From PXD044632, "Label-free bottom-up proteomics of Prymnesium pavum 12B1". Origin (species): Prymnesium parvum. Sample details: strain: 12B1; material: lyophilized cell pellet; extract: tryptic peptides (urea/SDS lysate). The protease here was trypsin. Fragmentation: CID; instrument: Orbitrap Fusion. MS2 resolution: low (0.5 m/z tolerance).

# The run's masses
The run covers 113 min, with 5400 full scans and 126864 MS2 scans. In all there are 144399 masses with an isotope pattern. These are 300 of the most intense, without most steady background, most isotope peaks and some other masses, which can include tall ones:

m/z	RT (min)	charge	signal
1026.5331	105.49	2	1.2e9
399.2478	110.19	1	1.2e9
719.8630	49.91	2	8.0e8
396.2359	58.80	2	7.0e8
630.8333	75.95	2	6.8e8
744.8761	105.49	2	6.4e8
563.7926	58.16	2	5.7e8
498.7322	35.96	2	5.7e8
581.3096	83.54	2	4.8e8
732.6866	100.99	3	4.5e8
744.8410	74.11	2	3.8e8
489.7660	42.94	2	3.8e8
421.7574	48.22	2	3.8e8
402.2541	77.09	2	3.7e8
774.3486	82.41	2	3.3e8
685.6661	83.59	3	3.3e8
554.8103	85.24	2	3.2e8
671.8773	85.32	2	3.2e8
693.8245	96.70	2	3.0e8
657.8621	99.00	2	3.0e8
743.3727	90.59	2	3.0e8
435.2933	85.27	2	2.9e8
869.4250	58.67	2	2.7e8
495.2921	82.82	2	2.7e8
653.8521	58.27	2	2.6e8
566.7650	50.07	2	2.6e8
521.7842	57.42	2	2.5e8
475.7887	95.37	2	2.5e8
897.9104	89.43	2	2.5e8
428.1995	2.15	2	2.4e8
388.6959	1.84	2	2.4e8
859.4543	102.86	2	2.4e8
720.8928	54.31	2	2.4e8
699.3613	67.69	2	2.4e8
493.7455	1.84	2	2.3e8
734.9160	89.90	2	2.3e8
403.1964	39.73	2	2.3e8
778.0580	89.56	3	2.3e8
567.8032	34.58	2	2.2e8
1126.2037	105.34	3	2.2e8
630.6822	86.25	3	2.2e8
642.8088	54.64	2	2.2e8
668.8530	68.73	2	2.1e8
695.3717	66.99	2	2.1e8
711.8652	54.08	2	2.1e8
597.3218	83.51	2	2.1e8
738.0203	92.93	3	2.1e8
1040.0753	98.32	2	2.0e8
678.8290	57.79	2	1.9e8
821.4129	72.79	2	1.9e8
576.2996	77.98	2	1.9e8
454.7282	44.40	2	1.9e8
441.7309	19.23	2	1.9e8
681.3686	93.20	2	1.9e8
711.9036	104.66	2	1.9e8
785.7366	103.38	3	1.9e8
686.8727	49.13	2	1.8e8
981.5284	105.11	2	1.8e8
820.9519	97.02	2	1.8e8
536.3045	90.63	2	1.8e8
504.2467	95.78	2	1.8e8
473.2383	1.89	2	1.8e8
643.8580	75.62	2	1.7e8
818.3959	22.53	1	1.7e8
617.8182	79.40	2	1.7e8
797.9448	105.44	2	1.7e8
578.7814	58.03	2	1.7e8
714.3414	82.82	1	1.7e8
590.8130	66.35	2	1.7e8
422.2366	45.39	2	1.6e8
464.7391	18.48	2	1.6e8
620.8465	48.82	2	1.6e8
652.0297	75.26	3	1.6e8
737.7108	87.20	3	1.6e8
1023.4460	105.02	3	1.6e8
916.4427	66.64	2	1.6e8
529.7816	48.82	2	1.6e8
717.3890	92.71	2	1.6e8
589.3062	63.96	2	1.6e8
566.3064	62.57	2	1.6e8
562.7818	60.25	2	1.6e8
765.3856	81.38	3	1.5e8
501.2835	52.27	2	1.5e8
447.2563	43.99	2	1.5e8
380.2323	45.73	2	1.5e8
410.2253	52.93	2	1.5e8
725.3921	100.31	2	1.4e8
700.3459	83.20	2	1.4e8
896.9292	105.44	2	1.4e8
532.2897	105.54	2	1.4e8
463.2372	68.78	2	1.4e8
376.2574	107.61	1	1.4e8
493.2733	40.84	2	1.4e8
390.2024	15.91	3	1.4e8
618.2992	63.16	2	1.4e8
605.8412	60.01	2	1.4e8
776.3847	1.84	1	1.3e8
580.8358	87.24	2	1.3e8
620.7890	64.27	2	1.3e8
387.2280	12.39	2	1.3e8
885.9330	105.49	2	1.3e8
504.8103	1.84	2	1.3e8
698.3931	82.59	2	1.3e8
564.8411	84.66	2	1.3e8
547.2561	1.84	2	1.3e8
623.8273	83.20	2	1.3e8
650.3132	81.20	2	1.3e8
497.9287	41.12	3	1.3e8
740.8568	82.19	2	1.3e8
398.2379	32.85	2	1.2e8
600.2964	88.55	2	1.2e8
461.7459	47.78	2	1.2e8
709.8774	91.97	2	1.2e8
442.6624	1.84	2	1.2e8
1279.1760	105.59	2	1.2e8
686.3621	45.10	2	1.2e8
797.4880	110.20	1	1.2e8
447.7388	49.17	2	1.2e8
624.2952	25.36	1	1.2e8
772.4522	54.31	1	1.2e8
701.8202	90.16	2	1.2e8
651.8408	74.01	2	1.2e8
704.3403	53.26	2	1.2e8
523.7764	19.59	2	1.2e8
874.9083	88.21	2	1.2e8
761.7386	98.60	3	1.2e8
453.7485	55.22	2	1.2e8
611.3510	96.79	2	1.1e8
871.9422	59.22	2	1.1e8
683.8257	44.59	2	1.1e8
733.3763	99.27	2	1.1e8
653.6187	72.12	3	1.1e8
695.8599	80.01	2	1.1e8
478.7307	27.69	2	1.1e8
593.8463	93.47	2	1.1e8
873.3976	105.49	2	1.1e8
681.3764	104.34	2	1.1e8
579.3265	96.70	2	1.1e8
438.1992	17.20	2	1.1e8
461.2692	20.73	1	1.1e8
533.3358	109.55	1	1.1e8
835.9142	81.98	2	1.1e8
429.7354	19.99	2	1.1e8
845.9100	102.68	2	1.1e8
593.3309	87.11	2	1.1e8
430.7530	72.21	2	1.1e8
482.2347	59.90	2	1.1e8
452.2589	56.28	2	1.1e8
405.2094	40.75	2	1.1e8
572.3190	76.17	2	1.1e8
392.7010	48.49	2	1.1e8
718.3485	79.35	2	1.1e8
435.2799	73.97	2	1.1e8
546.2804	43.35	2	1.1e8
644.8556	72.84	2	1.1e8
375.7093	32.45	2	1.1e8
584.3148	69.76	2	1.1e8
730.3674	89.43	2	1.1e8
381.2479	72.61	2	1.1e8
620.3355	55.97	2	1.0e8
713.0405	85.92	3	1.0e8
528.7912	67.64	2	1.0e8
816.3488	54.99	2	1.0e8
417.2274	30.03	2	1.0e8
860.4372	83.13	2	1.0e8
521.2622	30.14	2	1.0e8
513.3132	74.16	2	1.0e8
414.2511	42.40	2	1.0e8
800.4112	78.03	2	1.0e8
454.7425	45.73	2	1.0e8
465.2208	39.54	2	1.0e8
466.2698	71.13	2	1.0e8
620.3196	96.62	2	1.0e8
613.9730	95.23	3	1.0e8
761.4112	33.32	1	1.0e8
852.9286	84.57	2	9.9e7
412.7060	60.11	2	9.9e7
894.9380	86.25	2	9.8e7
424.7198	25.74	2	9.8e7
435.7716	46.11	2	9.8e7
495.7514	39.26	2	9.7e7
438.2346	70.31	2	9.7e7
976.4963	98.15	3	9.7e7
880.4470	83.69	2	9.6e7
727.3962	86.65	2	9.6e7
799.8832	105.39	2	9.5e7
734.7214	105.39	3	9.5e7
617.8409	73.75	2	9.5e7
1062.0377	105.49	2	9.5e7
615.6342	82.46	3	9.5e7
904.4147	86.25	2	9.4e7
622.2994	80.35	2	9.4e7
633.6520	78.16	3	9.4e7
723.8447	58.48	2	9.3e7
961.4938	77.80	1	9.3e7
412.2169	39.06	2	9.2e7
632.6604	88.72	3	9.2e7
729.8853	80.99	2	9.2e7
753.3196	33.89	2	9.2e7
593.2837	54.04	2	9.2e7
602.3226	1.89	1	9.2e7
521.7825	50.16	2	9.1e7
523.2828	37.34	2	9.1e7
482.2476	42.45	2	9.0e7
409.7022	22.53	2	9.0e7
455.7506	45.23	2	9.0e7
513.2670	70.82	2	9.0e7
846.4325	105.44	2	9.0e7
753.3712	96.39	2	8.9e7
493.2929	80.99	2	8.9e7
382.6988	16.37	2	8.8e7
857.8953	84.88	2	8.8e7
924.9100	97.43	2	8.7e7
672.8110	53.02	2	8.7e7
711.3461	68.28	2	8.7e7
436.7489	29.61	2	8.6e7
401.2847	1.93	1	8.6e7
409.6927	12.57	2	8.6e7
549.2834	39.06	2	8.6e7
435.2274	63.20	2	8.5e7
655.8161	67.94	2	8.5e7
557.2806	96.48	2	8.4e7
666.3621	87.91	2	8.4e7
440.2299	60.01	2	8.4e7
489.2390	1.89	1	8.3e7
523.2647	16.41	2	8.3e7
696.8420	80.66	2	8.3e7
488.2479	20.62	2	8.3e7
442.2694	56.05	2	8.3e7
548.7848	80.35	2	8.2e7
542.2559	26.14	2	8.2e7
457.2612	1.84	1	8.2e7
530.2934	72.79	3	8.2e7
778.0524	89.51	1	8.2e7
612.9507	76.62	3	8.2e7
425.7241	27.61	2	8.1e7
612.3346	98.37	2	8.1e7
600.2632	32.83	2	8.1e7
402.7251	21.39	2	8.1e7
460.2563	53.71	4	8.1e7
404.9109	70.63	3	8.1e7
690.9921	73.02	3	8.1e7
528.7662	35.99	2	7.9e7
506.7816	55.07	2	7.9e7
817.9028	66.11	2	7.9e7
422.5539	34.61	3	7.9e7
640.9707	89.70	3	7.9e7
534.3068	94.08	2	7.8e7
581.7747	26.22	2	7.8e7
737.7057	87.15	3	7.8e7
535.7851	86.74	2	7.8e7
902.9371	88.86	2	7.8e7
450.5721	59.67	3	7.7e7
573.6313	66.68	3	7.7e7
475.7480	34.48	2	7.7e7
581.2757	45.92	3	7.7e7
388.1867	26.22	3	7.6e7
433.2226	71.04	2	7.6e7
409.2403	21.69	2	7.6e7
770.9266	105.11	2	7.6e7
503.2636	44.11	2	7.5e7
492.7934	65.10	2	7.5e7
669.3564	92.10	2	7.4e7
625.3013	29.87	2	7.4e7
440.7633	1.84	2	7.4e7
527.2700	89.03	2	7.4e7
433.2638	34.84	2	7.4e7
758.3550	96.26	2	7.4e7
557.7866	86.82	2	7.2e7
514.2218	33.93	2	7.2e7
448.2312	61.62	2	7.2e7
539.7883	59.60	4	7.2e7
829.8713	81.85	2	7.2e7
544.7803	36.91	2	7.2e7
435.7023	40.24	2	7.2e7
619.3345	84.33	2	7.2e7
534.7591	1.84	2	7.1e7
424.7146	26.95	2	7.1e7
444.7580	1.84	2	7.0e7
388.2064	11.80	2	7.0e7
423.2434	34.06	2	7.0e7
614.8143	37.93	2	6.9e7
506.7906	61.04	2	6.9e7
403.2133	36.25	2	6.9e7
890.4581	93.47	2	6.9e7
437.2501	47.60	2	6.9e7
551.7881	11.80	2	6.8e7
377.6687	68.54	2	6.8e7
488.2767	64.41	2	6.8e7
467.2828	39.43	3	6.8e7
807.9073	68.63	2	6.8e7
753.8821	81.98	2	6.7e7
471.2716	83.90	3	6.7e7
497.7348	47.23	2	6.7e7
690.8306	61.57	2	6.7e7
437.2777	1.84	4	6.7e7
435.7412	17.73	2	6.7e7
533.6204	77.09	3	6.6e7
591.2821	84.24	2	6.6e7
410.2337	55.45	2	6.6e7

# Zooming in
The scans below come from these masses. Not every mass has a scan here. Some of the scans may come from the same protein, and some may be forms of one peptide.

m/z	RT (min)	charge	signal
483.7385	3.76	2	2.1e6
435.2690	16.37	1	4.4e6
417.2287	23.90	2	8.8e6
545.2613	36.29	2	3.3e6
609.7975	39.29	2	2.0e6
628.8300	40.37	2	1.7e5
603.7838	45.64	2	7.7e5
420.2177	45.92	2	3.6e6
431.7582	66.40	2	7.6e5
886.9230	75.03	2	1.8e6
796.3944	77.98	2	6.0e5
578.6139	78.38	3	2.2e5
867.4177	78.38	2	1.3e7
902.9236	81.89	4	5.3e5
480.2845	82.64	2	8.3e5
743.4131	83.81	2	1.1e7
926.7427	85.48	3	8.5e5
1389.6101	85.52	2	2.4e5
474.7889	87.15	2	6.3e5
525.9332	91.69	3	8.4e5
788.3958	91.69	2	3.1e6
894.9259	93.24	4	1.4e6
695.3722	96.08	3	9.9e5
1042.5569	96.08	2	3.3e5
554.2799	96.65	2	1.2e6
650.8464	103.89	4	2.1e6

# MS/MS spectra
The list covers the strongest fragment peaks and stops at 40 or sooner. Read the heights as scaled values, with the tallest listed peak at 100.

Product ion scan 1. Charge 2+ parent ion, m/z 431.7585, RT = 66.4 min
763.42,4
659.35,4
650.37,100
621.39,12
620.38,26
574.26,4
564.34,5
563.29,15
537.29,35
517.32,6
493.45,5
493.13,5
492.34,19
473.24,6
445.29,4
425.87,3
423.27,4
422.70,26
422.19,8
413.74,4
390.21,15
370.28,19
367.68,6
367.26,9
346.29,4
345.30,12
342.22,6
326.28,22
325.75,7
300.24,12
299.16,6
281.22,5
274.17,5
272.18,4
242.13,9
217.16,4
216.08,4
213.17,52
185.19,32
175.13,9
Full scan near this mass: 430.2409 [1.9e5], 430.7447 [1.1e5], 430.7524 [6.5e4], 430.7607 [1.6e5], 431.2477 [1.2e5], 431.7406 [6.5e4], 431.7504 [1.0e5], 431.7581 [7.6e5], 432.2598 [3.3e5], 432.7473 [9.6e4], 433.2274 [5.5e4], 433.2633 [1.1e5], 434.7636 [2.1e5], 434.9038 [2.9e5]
Candidate sequences: {"VLLFTNR": "80%", "VLIFGSAR": "5%"}
Another sequence also explains some of the peaks.
From: PH domain-containing protein (AB1Y20_019165, A0AB34JTK4), if the peptide is right
Identified fragments (top candidate): 175.13 y1+; 185.19 a2+; 213.17 b2+; 272.18 y2-NH3+; 325.75 y5++; 326.28 b3+; 390.21 y3+; 422.70 precursor-H2O++; 445.29 a4+; 473.24 b4+; 537.29 y4+; 574.26 b5+; 650.37 y5+; 763.42 y6+

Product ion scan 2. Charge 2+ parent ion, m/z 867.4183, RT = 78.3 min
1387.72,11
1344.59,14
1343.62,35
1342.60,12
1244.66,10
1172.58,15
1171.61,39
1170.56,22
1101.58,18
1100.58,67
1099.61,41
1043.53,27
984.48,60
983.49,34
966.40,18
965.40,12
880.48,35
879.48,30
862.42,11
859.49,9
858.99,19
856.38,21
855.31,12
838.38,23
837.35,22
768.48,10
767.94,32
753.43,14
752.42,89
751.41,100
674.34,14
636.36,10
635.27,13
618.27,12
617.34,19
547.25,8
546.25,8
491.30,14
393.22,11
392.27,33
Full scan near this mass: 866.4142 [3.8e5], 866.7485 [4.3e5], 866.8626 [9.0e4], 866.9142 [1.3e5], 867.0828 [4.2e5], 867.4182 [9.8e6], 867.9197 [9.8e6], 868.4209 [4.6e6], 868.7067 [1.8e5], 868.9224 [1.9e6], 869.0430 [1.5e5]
Candidate sequences: {"TVFSEAGYQPYVGSTK": "90%"}
From: Nodulation protein E (AB1Y20_014637, A0AB34IBD7)
Identified fragments: 392.27 y4+; 393.22 y4+ 13C; 491.30 y5+; 546.25 b5-H2O+; 547.25 b5-NH3+; 617.34 b6-H2O+; 635.27 b6+; 674.34 b7-H2O+; 751.41 y7+; 837.35 b8-H2O+; 855.31 b8+; 862.42 y8-NH3+; 879.48 y8+; 965.40 b9-H2O+; 966.40 b9-NH3+; 983.49 b9+; 1099.61 y10+; 1170.56 y11+; 1342.60 b12+

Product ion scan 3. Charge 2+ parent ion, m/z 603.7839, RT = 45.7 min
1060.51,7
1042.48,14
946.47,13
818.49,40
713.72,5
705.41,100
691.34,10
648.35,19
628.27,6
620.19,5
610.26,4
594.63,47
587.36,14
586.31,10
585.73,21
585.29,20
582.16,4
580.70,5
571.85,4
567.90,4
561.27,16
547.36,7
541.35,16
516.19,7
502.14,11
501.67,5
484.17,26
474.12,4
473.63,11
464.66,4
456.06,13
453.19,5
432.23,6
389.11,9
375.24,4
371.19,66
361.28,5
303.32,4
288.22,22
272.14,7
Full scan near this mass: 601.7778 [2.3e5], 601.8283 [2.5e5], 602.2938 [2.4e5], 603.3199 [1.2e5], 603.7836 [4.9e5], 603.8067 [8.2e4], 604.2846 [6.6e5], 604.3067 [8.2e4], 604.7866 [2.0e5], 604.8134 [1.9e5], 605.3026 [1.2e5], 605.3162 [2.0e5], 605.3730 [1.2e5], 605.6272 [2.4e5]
Candidate sequences: {"EMQLGSEEGVK": "99%"}
From: glutamate--tRNA ligase (AB1Y20_018074, A0AB34JQQ0)
Identified fragments: 272.14 y5-H2O++; 303.32 y3+; 361.28 a3+; 371.19 b3-H2O+; 389.11 b3+; 432.23 y4+; 473.63 y9++; 484.17 b4-H2O+; 502.14 b4+; 541.35 b5-H2O+; 561.27 y5+; 594.63 precursor-H2O++; 628.27 b6-H2O+; 648.35 y6+; 705.41 y7+; 818.49 y8+; 946.47 y9+; 1042.48 b10-H2O+

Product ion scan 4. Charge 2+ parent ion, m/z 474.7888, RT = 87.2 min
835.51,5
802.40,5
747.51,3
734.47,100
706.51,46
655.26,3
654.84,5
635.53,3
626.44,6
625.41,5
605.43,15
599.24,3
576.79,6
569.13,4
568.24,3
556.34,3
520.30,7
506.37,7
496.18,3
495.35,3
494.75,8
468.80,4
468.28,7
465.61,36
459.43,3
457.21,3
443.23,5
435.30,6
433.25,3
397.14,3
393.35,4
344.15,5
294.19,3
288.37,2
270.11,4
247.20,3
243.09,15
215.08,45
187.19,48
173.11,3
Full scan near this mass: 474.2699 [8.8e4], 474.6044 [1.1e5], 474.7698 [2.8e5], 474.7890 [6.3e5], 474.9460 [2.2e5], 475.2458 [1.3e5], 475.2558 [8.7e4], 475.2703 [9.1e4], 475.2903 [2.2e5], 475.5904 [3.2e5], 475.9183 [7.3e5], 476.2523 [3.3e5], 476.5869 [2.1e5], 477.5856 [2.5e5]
Candidate sequences: {"TLEVLFVK": "98%"}
From: glutamate--tRNA ligase (AB1Y20_018074, A0AB34JQQ0)
Identified fragments: 187.19 a2+; 215.08 b2+; 344.15 b3+; 393.35 y3+; 443.23 b4+; 465.61 precursor-H2O++; 506.37 y4+; 556.34 b5+; 605.43 y5+; 734.47 y6+; 802.40 b7+

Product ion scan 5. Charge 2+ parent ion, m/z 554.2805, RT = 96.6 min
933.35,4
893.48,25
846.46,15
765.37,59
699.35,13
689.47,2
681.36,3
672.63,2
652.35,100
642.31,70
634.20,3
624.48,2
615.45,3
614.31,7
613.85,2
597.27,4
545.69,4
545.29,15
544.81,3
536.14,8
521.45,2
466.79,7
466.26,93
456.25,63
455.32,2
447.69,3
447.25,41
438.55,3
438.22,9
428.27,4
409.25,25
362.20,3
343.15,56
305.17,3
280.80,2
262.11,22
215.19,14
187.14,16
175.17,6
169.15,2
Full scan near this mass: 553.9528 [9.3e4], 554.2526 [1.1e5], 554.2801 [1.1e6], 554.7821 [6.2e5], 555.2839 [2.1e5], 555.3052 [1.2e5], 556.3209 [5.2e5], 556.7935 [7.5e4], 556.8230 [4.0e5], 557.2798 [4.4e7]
Candidate sequences: {"DVQLWGFSR": "99%"}
From: glutamate--tRNA ligase (AB1Y20_018074, A0AB34JQQ0)
Identified fragments: 175.17 y1+; 187.14 a2+; 215.19 b2+; 262.11 y2+; 343.15 b3+; 409.25 y3+; 428.27 a4+; 438.22 b4-H2O+; 447.25 y7++; 456.25 b4+; 466.26 y4+; 545.29 precursor-H2O++; 614.31 a5+; 642.31 b5+; 652.35 y5+; 681.36 b6-H2O+; 699.35 b6+; 765.37 y6+; 846.46 b7+; 893.48 y7+; 933.35 b8+

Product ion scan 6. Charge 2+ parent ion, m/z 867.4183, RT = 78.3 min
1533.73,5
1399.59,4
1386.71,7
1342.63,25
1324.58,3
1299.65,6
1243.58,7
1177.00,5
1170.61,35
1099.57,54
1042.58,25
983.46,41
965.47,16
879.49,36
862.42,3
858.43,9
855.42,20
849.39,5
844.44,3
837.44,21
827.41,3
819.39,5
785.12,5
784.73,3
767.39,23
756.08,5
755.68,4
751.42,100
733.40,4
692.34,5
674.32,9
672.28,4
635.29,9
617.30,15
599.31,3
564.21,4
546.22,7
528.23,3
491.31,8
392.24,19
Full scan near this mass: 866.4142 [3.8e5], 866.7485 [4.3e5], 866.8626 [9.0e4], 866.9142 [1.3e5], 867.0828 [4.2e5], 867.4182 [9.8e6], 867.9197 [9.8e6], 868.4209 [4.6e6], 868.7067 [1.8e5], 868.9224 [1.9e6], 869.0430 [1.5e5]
The same precursor as scan 2 and at about the same time. The peaks in common include scan 2's b9+, b12+, y4+, y5+, y7+, y8+, y10+ and y11+.
Candidate sequences: {"TVFSEAGYQPYVGSTK": "99%"}
From: Nodulation protein E (AB1Y20_014637, A0AB34IBD7)
Identified fragments: 392.24 y4+; 491.31 y5+; 546.22 b5-H2O+; 564.21 b5+; 617.30 b6-H2O+; 635.29 b6+; 674.32 b7-H2O+; 692.34 b7+; 733.40 y7-H2O+; 751.42 y7+; 767.39 y14++; 827.41 a8+; 837.44 b8-H2O+; 855.42 b8+; 858.43 precursor-H2O++; 862.42 y8-NH3+; 879.49 y8+; 965.47 b9-H2O+; 983.46 b9+; 1042.58 y9+; 1099.57 y10+; 1170.61 y11+; 1243.58 b11+; 1299.65 y12+; 1324.58 b12-H2O+; 1342.63 b12+; 1386.71 y13+; 1399.59 b13+; 1533.73 y14+

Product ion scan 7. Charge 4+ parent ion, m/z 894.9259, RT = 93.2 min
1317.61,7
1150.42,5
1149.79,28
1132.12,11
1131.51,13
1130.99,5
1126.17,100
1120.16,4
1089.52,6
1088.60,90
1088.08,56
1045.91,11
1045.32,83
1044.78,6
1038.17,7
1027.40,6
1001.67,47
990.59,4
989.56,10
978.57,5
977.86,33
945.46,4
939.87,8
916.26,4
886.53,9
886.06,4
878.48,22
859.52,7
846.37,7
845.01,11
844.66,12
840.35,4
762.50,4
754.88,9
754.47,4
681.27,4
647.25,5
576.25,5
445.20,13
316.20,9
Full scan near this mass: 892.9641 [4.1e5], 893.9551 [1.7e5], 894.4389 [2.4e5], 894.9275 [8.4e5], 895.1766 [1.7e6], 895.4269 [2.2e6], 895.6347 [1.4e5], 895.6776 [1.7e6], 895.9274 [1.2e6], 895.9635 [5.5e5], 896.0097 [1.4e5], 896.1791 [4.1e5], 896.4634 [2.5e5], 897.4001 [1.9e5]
Candidate sequences: {"MAIEMANAIGGEKPVDYVNTHGTSTPVGDTMELK": "90%"}
From: Nodulation protein E (AB1Y20_014637, A0AB34IBD7)
Identified fragments: 316.20 b3+; 445.20 b4+; 576.25 b5+; 647.25 b6+; 754.47 y21+++; 840.35 y23+++; 844.66 y16++; 878.48 y25+++; 939.87 y27+++; 977.86 y28+++; 989.56 y9+; 990.59 y9+ 13C; 1045.32 y30+++; 1088.08 y31+++; 1131.51 y21++; 1150.42 b22++; 1317.61 y13-H2O+

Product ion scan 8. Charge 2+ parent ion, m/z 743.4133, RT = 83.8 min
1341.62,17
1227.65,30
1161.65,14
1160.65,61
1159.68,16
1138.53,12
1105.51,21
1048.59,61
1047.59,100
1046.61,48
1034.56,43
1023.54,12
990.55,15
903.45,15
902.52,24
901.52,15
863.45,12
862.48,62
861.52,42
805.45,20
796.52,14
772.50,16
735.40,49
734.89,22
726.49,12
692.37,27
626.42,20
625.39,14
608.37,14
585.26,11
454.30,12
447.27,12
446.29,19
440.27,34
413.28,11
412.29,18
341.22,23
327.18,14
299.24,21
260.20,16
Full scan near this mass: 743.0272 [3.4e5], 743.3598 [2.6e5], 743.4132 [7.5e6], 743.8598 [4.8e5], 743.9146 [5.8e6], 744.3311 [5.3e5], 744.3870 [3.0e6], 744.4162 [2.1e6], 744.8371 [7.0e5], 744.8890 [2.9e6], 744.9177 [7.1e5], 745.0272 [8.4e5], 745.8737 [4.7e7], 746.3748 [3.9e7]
Candidate sequences: {"VGGILGQGGTSIADIK": "90%"}
From: Nodulation protein E (AB1Y20_014637, A0AB34IBD7)
Identified fragments: 260.20 y2+; 299.24 a4+; 327.18 b4+; 412.29 a5+; 440.27 b5+; 446.29 y4+; 608.37 b7-NH3+; 625.39 b7+; 861.52 y9+; 1023.54 b12-NH3+; 1046.61 y11+; 1159.68 y12+

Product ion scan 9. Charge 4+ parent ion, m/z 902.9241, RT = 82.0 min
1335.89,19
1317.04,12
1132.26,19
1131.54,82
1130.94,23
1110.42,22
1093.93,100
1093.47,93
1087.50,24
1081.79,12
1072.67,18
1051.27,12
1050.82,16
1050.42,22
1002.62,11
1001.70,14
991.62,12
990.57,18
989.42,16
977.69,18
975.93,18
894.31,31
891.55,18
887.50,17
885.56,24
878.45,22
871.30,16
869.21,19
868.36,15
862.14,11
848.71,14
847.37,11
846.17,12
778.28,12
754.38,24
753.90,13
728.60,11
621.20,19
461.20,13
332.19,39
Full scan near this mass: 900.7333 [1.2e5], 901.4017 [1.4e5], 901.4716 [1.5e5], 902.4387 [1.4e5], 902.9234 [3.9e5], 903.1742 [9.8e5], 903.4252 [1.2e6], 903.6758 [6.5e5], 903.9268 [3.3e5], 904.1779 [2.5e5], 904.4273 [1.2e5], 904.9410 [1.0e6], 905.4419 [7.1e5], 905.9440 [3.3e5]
Against scan 7, the neutral mass is about 31.99 Da heavier. The peaks in common include that scan's y9+, y21++ and y25+++.
Candidate sequences: {"M(+15.99)AIEM(+15.99)ANAIGGEKPVDYVNTHGTSTPVGDTMELK": "90%"}
From: Nodulation protein E (AB1Y20_014637, A0AB34IBD7)
Identified fragments: 332.19 b3+; 461.20 b4+; 621.20 y5+; 878.45 y25+++; 894.31 y17++; 975.93 y18++; 977.69 y28+++ or b9+; 989.42 y9+; 1050.42 y30+++; 1093.47 y31+++; 1131.54 y21++; 1317.04 y25++; 1335.89 y13+

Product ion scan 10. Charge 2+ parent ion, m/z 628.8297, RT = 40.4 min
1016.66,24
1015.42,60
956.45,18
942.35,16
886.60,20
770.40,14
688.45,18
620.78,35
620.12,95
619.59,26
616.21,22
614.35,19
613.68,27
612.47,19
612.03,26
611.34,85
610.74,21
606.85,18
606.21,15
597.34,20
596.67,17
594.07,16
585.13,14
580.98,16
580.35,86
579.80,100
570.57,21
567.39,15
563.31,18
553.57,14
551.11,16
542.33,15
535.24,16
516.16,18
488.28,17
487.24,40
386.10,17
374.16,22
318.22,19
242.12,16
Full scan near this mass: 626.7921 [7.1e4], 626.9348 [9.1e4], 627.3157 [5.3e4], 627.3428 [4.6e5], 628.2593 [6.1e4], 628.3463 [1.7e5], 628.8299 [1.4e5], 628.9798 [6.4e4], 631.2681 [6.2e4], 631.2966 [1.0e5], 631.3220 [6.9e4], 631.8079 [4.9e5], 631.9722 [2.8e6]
Candidate sequences: {"LQEQAAELQAR": "99%"}
From: GRIP domain-containing protein (AB1Y20_012094, A0AB34INH8)
Identified fragments: 242.12 b2+; 374.16 y3+; 487.24 y4+; 488.28 y4+ 13C; 616.21 y5+; 620.12 precursor-H2O++; 620.78 precursor-NH3++; 770.40 b7+; 886.60 y8+; 1015.42 y9+

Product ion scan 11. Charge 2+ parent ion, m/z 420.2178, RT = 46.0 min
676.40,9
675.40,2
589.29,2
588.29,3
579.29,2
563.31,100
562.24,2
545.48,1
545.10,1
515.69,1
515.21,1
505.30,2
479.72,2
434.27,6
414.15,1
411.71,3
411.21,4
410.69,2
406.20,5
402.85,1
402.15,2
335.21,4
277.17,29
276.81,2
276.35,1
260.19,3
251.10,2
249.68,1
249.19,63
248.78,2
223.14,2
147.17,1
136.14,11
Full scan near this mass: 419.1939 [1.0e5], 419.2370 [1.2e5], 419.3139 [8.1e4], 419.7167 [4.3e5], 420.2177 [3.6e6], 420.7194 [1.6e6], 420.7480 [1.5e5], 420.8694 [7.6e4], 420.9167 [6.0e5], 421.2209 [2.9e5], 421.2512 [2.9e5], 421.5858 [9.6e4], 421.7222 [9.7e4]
Candidate sequences: {"YIEVGMK": "99%"}
From: Nodulation protein E (AB1Y20_014637, A0AB34IBD7)
Identified fragments: 147.17 y1+; 249.19 a2+; 277.17 b2+; 335.21 y3+; 406.20 b3+; 411.21 precursor-H2O++; 434.27 y4+; 505.30 b4+; 563.31 y5+; 676.40 y6+

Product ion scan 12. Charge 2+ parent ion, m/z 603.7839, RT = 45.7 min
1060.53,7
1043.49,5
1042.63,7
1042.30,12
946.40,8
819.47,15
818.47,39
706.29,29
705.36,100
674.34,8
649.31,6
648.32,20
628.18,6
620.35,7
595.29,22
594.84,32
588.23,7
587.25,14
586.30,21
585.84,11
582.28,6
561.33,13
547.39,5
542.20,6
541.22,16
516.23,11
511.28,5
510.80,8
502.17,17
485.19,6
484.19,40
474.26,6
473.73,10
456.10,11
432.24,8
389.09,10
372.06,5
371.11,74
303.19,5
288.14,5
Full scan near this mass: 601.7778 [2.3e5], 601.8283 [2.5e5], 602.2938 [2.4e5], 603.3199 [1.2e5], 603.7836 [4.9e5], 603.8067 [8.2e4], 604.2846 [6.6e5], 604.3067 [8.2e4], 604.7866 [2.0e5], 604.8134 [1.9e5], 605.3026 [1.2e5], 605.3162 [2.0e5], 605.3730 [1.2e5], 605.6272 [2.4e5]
Same precursor as scan 3 and at about the same time. Shared peaks include that scan's y3+, y4+, y5+, y6+, y7+, y8+, y9+ and y9++.
Candidate sequences: {"EMQLGSEEGVK": "99%"}
From: glutamate--tRNA ligase (AB1Y20_018074, A0AB34JQQ0)
Identified fragments: 303.19 y3+; 371.11 b3-H2O+; 389.09 b3+; 432.24 y4+; 473.73 y9++; 474.26 a4+; 484.19 b4-H2O+; 502.17 b4+; 541.22 b5-H2O+; 561.33 y5+; 594.84 precursor-H2O++; 628.18 b6-H2O+; 648.32 y6+; 649.31 y6+ 13C; 705.36 y7+; 706.29 y7+ 13C; 818.47 y8+; 819.47 y8+ 13C; 946.40 y9+

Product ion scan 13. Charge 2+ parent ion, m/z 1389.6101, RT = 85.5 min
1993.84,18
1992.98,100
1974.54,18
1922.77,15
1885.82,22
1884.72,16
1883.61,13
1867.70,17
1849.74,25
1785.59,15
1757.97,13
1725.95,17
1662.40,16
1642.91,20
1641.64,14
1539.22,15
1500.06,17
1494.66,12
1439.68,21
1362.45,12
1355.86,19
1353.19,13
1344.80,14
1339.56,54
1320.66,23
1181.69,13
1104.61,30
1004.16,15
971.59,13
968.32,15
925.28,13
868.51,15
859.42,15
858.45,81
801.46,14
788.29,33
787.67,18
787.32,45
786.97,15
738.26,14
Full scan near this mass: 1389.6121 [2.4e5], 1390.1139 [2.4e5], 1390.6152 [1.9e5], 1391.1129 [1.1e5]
Candidate sequences: {"IYGELVGYGANSDGYDM(+15.99)VAPSGEGGQR": "60%"}
From: Nodulation protein E (AB1Y20_014637, A0AB34IBD7), if the peptide is right
Identified fragments: 787.32 y8+; 858.45 y9+; 859.42 y9+ 13C; 1104.61 y11+; 1339.56 b13+; 1439.68 y14+; 1641.64 y16+; 1883.61 y19+; 1884.72 y19+ 13C

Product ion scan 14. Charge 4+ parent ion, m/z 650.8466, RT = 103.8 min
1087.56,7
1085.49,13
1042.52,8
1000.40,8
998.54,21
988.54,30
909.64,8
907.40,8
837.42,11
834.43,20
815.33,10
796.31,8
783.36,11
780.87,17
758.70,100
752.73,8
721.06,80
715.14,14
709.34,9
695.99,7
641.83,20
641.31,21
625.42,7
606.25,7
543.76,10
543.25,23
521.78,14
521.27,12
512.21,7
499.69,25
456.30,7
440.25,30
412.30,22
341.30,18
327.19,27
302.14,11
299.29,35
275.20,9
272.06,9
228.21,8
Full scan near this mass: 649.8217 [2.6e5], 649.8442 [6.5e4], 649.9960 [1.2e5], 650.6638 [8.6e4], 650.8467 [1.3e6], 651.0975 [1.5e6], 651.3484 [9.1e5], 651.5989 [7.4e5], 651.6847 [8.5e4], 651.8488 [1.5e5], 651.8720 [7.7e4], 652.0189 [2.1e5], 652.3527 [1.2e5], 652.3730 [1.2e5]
Relative to scan 8, this peptide measures about 1114.55 Da heavier. Shared peaks include scan 8's b4+, b5+ and b7+.
Candidate sequences: {"VGGILGQGGTSIADIKETLDAVDDKK": "90%"}
From: Nodulation protein E (AB1Y20_014637, A0AB34IBD7)
Identified fragments: 275.20 y2+; 299.29 a4+; 327.19 b4+; 412.30 a5+; 440.25 b5+; 521.27 y14+++ or b12++; 625.42 b7+; 721.06 y21+++; 758.70 y22+++; 780.87 y14++; 837.42 y15++; 909.64 b11-H2O+; 988.54 y19++

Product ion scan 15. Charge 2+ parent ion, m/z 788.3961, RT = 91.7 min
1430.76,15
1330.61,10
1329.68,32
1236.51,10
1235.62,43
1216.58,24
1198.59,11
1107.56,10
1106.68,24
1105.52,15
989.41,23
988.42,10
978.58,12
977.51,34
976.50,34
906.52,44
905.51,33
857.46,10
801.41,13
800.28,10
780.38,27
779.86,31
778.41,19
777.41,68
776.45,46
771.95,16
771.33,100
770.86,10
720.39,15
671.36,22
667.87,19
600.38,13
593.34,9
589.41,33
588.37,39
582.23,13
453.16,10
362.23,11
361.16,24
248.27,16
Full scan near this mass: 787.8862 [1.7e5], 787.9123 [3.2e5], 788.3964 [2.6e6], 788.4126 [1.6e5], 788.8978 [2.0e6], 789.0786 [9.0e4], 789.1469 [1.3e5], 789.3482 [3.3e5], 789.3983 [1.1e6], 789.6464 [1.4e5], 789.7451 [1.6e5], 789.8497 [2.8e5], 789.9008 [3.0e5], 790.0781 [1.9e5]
Candidate sequences: {"ELVEEAEGMNILTK": "99%"}
From: Nodulation protein E (AB1Y20_014637, A0AB34IBD7)
Identified fragments: 248.27 y2+; 361.16 y3+; 453.16 b4-H2O+ or y8++; 582.23 b5-H2O+; 588.37 y5+; 600.38 b5+; 671.36 b6+; 776.45 y7+; 779.86 precursor-H2O++; 780.38 precursor-NH3++; 800.28 b7+; 857.46 b8+; 905.51 y8+; 976.50 y9+; 988.42 b9+; 1105.52 y10+; 1198.59 b11-NH3+; 1216.58 y11-H2O+

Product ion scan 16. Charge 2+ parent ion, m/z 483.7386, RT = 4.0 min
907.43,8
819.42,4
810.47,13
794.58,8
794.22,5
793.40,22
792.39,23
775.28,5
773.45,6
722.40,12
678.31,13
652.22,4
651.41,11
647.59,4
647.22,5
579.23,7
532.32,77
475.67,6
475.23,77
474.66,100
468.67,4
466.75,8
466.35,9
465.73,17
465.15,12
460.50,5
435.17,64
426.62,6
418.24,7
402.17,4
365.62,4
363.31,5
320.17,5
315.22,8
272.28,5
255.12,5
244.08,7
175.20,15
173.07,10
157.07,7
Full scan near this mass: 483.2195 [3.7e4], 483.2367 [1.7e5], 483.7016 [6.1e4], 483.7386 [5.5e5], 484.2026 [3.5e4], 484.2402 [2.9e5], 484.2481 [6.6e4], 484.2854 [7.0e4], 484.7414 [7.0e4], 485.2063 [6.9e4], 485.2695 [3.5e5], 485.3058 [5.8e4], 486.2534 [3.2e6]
Candidate sequences: {"RYDGSVNR": "99%"}
From: Nodulation protein E (AB1Y20_014637, A0AB34IBD7)
Identified fragments: 157.07 y1-H2O+; 175.20 y1+; 320.17 b2+; 418.24 b3-NH3+; 435.17 b3+; 474.66 precursor-H2O++; 475.23 y4+; 532.32 y5+; 579.23 b5+; 647.22 y6+; 678.31 b6+; 775.28 b7-NH3+; 792.39 b7+; 810.47 y7+

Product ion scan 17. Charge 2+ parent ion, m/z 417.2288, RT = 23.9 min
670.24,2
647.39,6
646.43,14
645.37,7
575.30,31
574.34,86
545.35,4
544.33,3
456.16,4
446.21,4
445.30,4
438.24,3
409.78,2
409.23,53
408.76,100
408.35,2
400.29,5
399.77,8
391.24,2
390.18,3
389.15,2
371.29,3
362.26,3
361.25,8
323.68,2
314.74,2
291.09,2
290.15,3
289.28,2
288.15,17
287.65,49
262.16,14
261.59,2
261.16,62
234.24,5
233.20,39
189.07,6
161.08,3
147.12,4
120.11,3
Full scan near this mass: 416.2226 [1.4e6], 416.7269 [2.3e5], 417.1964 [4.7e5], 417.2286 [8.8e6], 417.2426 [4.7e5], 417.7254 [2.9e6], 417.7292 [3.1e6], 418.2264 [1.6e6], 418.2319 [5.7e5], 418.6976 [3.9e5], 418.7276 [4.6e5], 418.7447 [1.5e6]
Candidate sequences: {"GMTVQGLK": "40%", "GMTVVQAK": "10%"}
Another sequence also explains some of the peaks.
From: glutamate--tRNA ligase (AB1Y20_018074, A0AB34JQQ0), if the peptide is right
Identified fragments (top candidate): 147.12 y1+; 161.08 a2+; 189.07 b2+; 290.15 b3+; 371.29 b4-H2O+; 389.15 b4+; 408.35 precursor-H2O++; 445.30 y4+; 544.33 y5+; 574.34 b6+; 575.30 b6+ 13C; 645.37 y6+

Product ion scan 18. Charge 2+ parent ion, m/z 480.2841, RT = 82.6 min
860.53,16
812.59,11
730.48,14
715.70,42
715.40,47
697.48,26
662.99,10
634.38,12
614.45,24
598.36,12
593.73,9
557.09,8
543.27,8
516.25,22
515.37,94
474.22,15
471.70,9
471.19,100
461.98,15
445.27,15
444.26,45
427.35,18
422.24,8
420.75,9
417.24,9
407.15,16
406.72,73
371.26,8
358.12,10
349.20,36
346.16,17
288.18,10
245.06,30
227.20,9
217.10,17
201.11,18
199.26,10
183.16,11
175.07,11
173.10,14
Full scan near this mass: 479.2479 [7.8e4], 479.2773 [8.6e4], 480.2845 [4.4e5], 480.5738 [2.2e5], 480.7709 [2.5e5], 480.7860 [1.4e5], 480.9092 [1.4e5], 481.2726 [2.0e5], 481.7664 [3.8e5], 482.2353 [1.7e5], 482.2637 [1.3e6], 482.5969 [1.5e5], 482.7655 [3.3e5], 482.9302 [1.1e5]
Candidate sequences: {"FPTVAGVLR": "99%"}
From: glutamate--tRNA ligase (AB1Y20_018074, A0AB34JQQ0)
Identified fragments: 175.07 y1+; 217.10 a2+; 227.20 b2-H2O+; 245.06 b2+; 288.18 y2+; 346.16 b3+; 406.72 y8++; 417.24 a4+; 444.26 y4+; 471.19 precursor-H2O++; 515.37 y5+; 614.45 y6+; 697.48 y7-H2O+; 715.40 y7+; 812.59 y8+

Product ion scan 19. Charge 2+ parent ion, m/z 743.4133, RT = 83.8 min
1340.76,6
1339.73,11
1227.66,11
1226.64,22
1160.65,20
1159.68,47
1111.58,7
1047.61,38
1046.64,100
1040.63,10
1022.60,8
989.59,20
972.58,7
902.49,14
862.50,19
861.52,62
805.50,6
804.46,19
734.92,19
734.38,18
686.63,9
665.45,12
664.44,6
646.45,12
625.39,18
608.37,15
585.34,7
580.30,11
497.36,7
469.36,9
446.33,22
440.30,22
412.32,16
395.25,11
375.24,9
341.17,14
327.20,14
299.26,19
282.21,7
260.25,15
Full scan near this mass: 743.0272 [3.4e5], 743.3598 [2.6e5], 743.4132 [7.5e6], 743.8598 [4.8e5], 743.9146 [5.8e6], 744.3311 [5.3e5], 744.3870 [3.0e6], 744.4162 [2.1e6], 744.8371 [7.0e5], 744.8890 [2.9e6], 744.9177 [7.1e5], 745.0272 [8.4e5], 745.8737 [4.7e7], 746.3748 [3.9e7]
Same precursor as scan 8 and at about the same time. Recurring here: that scan's b4+, b5+, b7+, y2+, y4+, y9+, y11+ and y12+.
Candidate sequences: {"VGGILGQGGTSIADIK": "99%"}
From: Nodulation protein E (AB1Y20_014637, A0AB34IBD7)
Identified fragments: 260.25 y2+; 299.26 a4+; 327.20 b4+; 375.24 y3+; 412.32 a5+; 440.30 b5+; 446.33 y4+; 469.36 a6+; 497.36 b6+; 580.30 y12++; 608.37 b7-NH3+; 625.39 b7+; 646.45 y6+; 664.44 b8-H2O+; 665.45 b8-NH3+ or y14++; 734.38 precursor-H2O++; 804.46 y8+; 805.50 y8+ 13C; 861.52 y9+; 862.50 y9+ 13C; 972.58 y10-NH3+; 989.59 y10+; 1022.60 b12-H2O+; 1040.63 b12+; 1046.64 y11+; 1047.61 y11+ 13C; 1111.58 b13+; 1159.68 y12+; 1160.65 y12+ 13C; 1226.64 b14+; 1227.66 b14+ 13C; 1339.73 b15+; 1340.76 b15+ 13C

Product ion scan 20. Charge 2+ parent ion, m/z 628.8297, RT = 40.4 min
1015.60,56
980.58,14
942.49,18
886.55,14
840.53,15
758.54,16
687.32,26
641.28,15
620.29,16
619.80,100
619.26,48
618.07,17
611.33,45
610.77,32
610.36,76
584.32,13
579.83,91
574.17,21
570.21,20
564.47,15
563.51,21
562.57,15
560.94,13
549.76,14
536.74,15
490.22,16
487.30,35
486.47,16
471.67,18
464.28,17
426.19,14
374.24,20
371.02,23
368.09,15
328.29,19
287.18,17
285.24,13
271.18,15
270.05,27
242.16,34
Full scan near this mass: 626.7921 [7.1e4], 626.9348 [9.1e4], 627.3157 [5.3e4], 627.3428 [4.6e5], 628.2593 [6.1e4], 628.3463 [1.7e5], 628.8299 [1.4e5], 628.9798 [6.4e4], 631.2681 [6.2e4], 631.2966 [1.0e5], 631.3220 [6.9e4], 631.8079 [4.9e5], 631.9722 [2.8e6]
The same precursor as scan 10 and at about the same time. Shared peaks include that scan's b2+, y3+, y4+, y8+ and y9+.
Candidate sequences: {"LQEQAAELQAR": "99%"}
From: GRIP domain-containing protein (AB1Y20_012094, A0AB34INH8)
Identified fragments: 242.16 b2+; 374.24 y3+; 487.30 y4+; 570.21 b5+; 619.80 precursor-H2O++; 641.28 b6+; 687.32 y6+; 758.54 y7+; 886.55 y8+; 1015.60 y9+

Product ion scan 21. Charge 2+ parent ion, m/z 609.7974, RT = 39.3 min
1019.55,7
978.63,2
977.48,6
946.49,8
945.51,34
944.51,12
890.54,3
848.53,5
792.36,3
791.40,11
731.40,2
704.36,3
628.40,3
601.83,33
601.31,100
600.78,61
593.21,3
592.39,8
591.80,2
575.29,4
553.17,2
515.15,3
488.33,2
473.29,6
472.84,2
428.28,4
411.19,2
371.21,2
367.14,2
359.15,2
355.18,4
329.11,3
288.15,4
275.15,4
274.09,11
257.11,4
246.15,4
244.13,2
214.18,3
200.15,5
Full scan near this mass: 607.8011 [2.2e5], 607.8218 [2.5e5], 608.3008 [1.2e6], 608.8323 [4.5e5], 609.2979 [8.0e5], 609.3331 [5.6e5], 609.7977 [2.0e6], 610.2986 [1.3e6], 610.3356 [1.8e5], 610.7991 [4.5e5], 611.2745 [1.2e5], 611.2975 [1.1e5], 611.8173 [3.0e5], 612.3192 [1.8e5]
Candidate sequences: {"AQEVSESELAR": "99%"}
From: C3H1-type domain-containing protein (AB1Y20_005488, A0AB34J6P6)
Identified fragments: 200.15 b2+; 246.15 y2+; 288.15 y5++; 329.11 b3+; 359.15 y3+; 411.19 b4-NH3+; 428.28 b4+; 488.33 y4+; 515.15 b5+; 575.29 y5+; 600.78 precursor-H2O++; 704.36 y6+; 731.40 b7+; 791.40 y7+; 792.36 y7+ 13C; 890.54 y8+; 1019.55 y9+

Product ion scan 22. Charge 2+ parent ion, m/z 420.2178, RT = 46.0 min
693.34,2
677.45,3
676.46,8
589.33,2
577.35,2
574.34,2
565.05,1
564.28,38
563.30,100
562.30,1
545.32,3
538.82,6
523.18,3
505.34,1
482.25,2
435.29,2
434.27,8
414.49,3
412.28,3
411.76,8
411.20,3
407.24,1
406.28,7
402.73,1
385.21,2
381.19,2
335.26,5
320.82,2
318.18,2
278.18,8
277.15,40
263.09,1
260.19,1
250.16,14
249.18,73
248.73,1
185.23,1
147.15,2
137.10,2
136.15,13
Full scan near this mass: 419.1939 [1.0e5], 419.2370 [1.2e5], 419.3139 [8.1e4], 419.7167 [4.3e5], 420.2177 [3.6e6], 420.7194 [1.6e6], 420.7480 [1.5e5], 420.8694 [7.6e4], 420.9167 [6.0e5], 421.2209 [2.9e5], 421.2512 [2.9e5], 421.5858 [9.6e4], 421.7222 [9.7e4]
The same precursor as scan 11 and at about the same time. Shared peaks include scan 11's b2+, b3+, y3+, y4+, y5+ and y6+.
Candidate sequences: {"YIEVGMK": "99%"}
From: Nodulation protein E (AB1Y20_014637, A0AB34IBD7)
Identified fragments: 249.18 a2+; 277.15 b2+; 278.18 y2+; 335.26 y3+; 406.28 b3+; 407.24 b3+ 13C; 411.20 precursor-H2O++; 434.27 y4+; 435.29 y4+ 13C; 545.32 y5-H2O+; 563.30 y5+; 564.28 y5+ 13C; 676.46 y6+; 677.45 y6+ 13C

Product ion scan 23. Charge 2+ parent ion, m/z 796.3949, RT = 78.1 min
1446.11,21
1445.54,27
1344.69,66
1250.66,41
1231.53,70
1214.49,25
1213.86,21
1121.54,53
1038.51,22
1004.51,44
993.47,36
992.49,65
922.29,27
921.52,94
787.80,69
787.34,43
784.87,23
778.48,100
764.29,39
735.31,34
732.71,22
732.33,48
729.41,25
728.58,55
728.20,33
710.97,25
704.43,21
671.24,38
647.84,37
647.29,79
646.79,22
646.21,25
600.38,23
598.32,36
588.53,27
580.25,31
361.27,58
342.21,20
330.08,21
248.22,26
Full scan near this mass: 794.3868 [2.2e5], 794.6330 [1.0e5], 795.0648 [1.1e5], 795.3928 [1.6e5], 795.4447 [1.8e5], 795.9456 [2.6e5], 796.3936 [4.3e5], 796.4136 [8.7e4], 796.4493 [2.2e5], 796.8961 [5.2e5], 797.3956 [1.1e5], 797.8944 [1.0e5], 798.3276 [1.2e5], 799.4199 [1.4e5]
Against scan 15, the neutral mass is about 16.00 Da heavier. Shared peaks include that scan's b5+, b6+, y2+, y3+ and y5+. Shifted by that mass: scan 15's b9+ to 1004.51, y8+ to 921.52, y9+ to 992.49, y10+ to 1121.54.
Candidate sequences: {"ELVEEAEGM(+15.99)NILTK": "98%"}
From: Nodulation protein E (AB1Y20_014637, A0AB34IBD7)
Identified fragments: 248.22 y2+; 342.21 b3+; 361.27 y3+; 588.53 y5+; 600.38 b5+; 671.24 b6+; 732.33 y13++; 735.31 y6+; 787.80 precursor-H2O++; 921.52 y8+; 992.49 y9+; 993.47 y9+ 13C; 1004.51 b9+; 1121.54 y10+; 1214.49 b11-NH3+; 1231.53 b11+; 1250.66 y11+; 1344.69 b12+; 1445.54 b13+

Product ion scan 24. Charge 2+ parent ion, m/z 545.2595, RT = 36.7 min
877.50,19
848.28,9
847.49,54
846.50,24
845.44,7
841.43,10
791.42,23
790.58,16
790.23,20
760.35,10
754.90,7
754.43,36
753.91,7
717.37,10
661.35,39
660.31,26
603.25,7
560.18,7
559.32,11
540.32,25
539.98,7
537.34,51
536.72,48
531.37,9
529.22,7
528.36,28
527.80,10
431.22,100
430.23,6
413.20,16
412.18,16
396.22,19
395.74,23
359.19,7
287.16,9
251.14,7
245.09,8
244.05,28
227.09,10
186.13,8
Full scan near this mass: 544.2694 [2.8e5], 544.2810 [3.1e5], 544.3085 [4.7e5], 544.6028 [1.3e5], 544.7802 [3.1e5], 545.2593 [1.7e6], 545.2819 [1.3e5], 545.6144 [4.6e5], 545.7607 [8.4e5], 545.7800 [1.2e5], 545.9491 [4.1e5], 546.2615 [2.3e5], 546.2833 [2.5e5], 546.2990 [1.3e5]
Candidate sequences: {"DQSVEENLR": "90%"}
From: glutamate--tRNA ligase (AB1Y20_018074, A0AB34JQQ0)
Identified fragments: 227.09 b2-NH3+; 244.05 b2+; 412.18 b4-H2O+; 413.20 b4-NH3+; 430.23 b4+; 531.37 y4+; 559.32 b5+; 660.31 y5+; 846.50 y7+

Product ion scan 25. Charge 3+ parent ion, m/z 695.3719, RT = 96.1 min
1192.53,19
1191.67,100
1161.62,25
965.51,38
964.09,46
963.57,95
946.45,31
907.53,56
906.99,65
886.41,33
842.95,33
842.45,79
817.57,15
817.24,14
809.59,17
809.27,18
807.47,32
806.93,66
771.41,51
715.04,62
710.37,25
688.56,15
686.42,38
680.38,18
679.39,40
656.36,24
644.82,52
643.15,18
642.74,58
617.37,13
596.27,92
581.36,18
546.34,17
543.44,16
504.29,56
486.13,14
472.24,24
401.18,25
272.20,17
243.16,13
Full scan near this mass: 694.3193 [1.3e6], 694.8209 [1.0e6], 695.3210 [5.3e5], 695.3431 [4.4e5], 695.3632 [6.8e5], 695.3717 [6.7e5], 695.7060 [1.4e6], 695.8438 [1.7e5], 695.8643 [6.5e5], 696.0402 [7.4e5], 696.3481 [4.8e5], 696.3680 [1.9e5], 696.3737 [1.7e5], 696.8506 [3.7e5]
Candidate sequences: {"SALEAAIAAETDPVKVEELK": "90%"}
From: glutamate--tRNA ligase (AB1Y20_018074, A0AB34JQQ0)
Identified fragments: 243.16 y2-NH3+; 272.20 b3+; 401.18 b4+; 472.24 b5+; 543.44 b6+; 617.37 y5+; 642.74 y18+++; 656.36 b7+; 679.39 y12++; 715.04 y13++; 771.41 y14++; 806.93 y15++; 842.45 y16++; 906.99 y17++; 963.57 y18++

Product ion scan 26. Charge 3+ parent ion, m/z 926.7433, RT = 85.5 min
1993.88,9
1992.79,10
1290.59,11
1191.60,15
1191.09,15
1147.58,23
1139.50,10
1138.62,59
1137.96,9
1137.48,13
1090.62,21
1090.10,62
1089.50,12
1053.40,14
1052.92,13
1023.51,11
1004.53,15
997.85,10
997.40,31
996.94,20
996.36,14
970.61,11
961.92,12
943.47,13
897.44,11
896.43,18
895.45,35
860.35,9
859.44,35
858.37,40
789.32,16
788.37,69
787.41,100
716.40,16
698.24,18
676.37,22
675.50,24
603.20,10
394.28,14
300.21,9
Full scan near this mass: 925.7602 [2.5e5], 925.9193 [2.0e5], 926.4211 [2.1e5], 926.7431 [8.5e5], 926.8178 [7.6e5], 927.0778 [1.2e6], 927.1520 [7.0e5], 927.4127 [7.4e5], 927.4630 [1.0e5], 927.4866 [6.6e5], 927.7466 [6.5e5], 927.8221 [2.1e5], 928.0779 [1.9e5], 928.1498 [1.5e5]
Candidate sequences: {"IYGELVGYGANSDGYDM(+15.99)VAPSGEGGQR": "90%"}
From: Nodulation protein E (AB1Y20_014637, A0AB34IBD7)
Identified fragments: 394.28 y8++; 603.20 y6+; 675.50 b6+; 787.41 y8+; 858.37 y9+; 895.45 b8+; 896.43 b8+ 13C; 996.36 b19++; 1023.51 b10+; 1052.92 y21++; 1137.48 b11+

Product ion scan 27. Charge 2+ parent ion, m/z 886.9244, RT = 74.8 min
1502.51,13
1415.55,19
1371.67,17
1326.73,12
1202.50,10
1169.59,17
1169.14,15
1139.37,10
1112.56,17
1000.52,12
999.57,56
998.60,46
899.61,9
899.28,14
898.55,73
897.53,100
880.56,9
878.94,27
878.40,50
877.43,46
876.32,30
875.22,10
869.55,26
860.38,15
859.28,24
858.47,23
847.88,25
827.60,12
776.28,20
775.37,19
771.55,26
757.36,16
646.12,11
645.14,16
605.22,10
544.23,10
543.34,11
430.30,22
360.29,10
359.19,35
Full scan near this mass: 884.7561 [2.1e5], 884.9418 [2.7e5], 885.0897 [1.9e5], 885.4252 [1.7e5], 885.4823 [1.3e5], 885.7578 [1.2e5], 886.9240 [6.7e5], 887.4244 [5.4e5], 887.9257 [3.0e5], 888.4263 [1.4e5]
Candidate sequences: {"C(+57.02)IEDSGLTPEQIASPR": "90%"}
From: Nodulation protein E (AB1Y20_014637, A0AB34IBD7)
Identified fragments: 359.19 y3+; 360.29 y3+ 13C; 430.30 y4+; 543.34 y5+; 605.22 b5+; 757.36 b7-H2O+; 775.37 b7+; 858.47 b8-H2O+; 876.32 b8+; 878.40 precursor-H2O++; 880.56 y8-NH3+; 897.53 y8+; 898.55 y8+ 13C; 998.60 y9+

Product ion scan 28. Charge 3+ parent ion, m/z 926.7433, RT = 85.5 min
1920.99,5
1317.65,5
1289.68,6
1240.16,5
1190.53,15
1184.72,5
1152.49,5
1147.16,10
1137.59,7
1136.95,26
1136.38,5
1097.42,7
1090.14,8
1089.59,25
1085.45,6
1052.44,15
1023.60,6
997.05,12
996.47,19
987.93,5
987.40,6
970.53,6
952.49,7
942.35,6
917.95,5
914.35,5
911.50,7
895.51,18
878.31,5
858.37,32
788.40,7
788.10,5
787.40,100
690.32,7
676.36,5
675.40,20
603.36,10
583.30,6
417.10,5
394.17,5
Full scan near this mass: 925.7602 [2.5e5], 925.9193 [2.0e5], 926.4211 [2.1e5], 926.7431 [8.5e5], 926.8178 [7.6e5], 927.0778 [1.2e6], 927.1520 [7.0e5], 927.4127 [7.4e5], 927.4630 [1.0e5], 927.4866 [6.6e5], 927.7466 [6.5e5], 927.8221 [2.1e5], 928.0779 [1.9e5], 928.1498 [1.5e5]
The same precursor as scan 26 and at about the same time. Shared peaks include scan 26's b10+, b11+, b19++, y6+, y8+, y8++, y9+ and y21++.
Candidate sequences: {"IYGELVGYGANSDGYDM(+15.99)VAPSGEGGQR": "90%"}
From: Nodulation protein E (AB1Y20_014637, A0AB34IBD7)
Identified fragments: 394.17 y8++; 417.10 y4+; 603.36 y6+; 675.40 b6+; 676.36 b6+ 13C; 690.32 y7+; 787.40 y8+; 858.37 y9+; 878.31 y17++; 895.51 b8+; 911.50 b17++; 942.35 y19++; 952.49 b9+; 987.40 b19-H2O++; 996.47 b19++; 1023.60 b10+; 1052.44 y21++; 1137.59 b11+; 1920.99 b18+

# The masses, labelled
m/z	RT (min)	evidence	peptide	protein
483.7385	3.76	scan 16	RYDGSVNR	Nodulation protein E (A0AB34IBD7)
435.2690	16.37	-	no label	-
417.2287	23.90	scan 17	GMTVQGLK (only a guess)	glutamate--tRNA ligase (A0AB34JQQ0), if the peptide is right
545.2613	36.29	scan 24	DQSVEENLR	glutamate--tRNA ligase (A0AB34JQQ0)
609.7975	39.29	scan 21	AQEVSESELAR	C3H1-type domain-containing protein (A0AB34J6P6)
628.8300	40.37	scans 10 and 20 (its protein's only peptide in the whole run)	LQEQAAELQAR	GRIP domain-containing protein (A0AB34INH8) (rests on one peptide)
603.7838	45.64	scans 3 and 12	EMQLGSEEGVK	glutamate--tRNA ligase (A0AB34JQQ0)
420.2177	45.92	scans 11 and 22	YIEVGMK	Nodulation protein E (A0AB34IBD7)
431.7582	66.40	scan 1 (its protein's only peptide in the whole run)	VLLFTNR (uncertain)	PH domain-containing protein (A0AB34JTK4), if the peptide is right (rests on one peptide)
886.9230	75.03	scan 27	C(+57.02)IEDSGLTPEQIASPR	Nodulation protein E (A0AB34IBD7)
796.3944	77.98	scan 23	ELVEEAEGM(+15.99)NILTK	Nodulation protein E (A0AB34IBD7)
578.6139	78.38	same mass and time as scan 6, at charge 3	TVFSEAGYQPYVGSTK	Nodulation protein E (A0AB34IBD7)
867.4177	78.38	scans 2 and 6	TVFSEAGYQPYVGSTK	Nodulation protein E (A0AB34IBD7)
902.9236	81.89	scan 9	M(+15.99)AIEM(+15.99)ANAIGGEKPVDYVNTHGTSTPVGDTMELK	Nodulation protein E (A0AB34IBD7)
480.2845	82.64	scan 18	FPTVAGVLR	glutamate--tRNA ligase (A0AB34JQQ0)
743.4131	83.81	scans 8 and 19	VGGILGQGGTSIADIK	Nodulation protein E (A0AB34IBD7)
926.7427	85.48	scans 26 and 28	IYGELVGYGANSDGYDM(+15.99)VAPSGEGGQR	Nodulation protein E (A0AB34IBD7)
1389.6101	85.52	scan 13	IYGELVGYGANSDGYDM(+15.99)VAPSGEGGQR (uncertain)	Nodulation protein E (A0AB34IBD7), if the peptide is right
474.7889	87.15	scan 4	TLEVLFVK	glutamate--tRNA ligase (A0AB34JQQ0)
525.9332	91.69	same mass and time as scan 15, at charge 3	ELVEEAEGMNILTK	Nodulation protein E (A0AB34IBD7)
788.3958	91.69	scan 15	ELVEEAEGMNILTK	Nodulation protein E (A0AB34IBD7)
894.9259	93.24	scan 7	MAIEMANAIGGEKPVDYVNTHGTSTPVGDTMELK	Nodulation protein E (A0AB34IBD7)
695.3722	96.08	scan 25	SALEAAIAAETDPVKVEELK	glutamate--tRNA ligase (A0AB34JQQ0)
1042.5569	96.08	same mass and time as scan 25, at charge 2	SALEAAIAAETDPVKVEELK	glutamate--tRNA ligase (A0AB34JQQ0)
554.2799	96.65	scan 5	DVQLWGFSR	glutamate--tRNA ligase (A0AB34JQQ0)
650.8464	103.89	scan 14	VGGILGQGGTSIADIKETLDAVDDKK	Nodulation protein E (A0AB34IBD7)

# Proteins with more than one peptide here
- Scans 2, 6, 7, 8, 9, 11, 14, 15, 16, 19, 22, 23, 26, 27 and 28: 9 peptides of Nodulation protein E (AB1Y20_014637, A0AB34IBD7). These scans cover residues 80-86, 123-164, 305-331, 335-368, 372-387 and 422-443 of its 465 residues. Scan 13 may belong here too.
- Scans 3, 4, 5, 12, 18, 24 and 25: 6 peptides of glutamate--tRNA ligase (AB1Y20_018074, A0AB34JQQ0). These scans cover residues 45-64, 173-180, 483-491, 495-505, 587-595 and 625-633 of its 878 residues. Scan 17 may belong here too.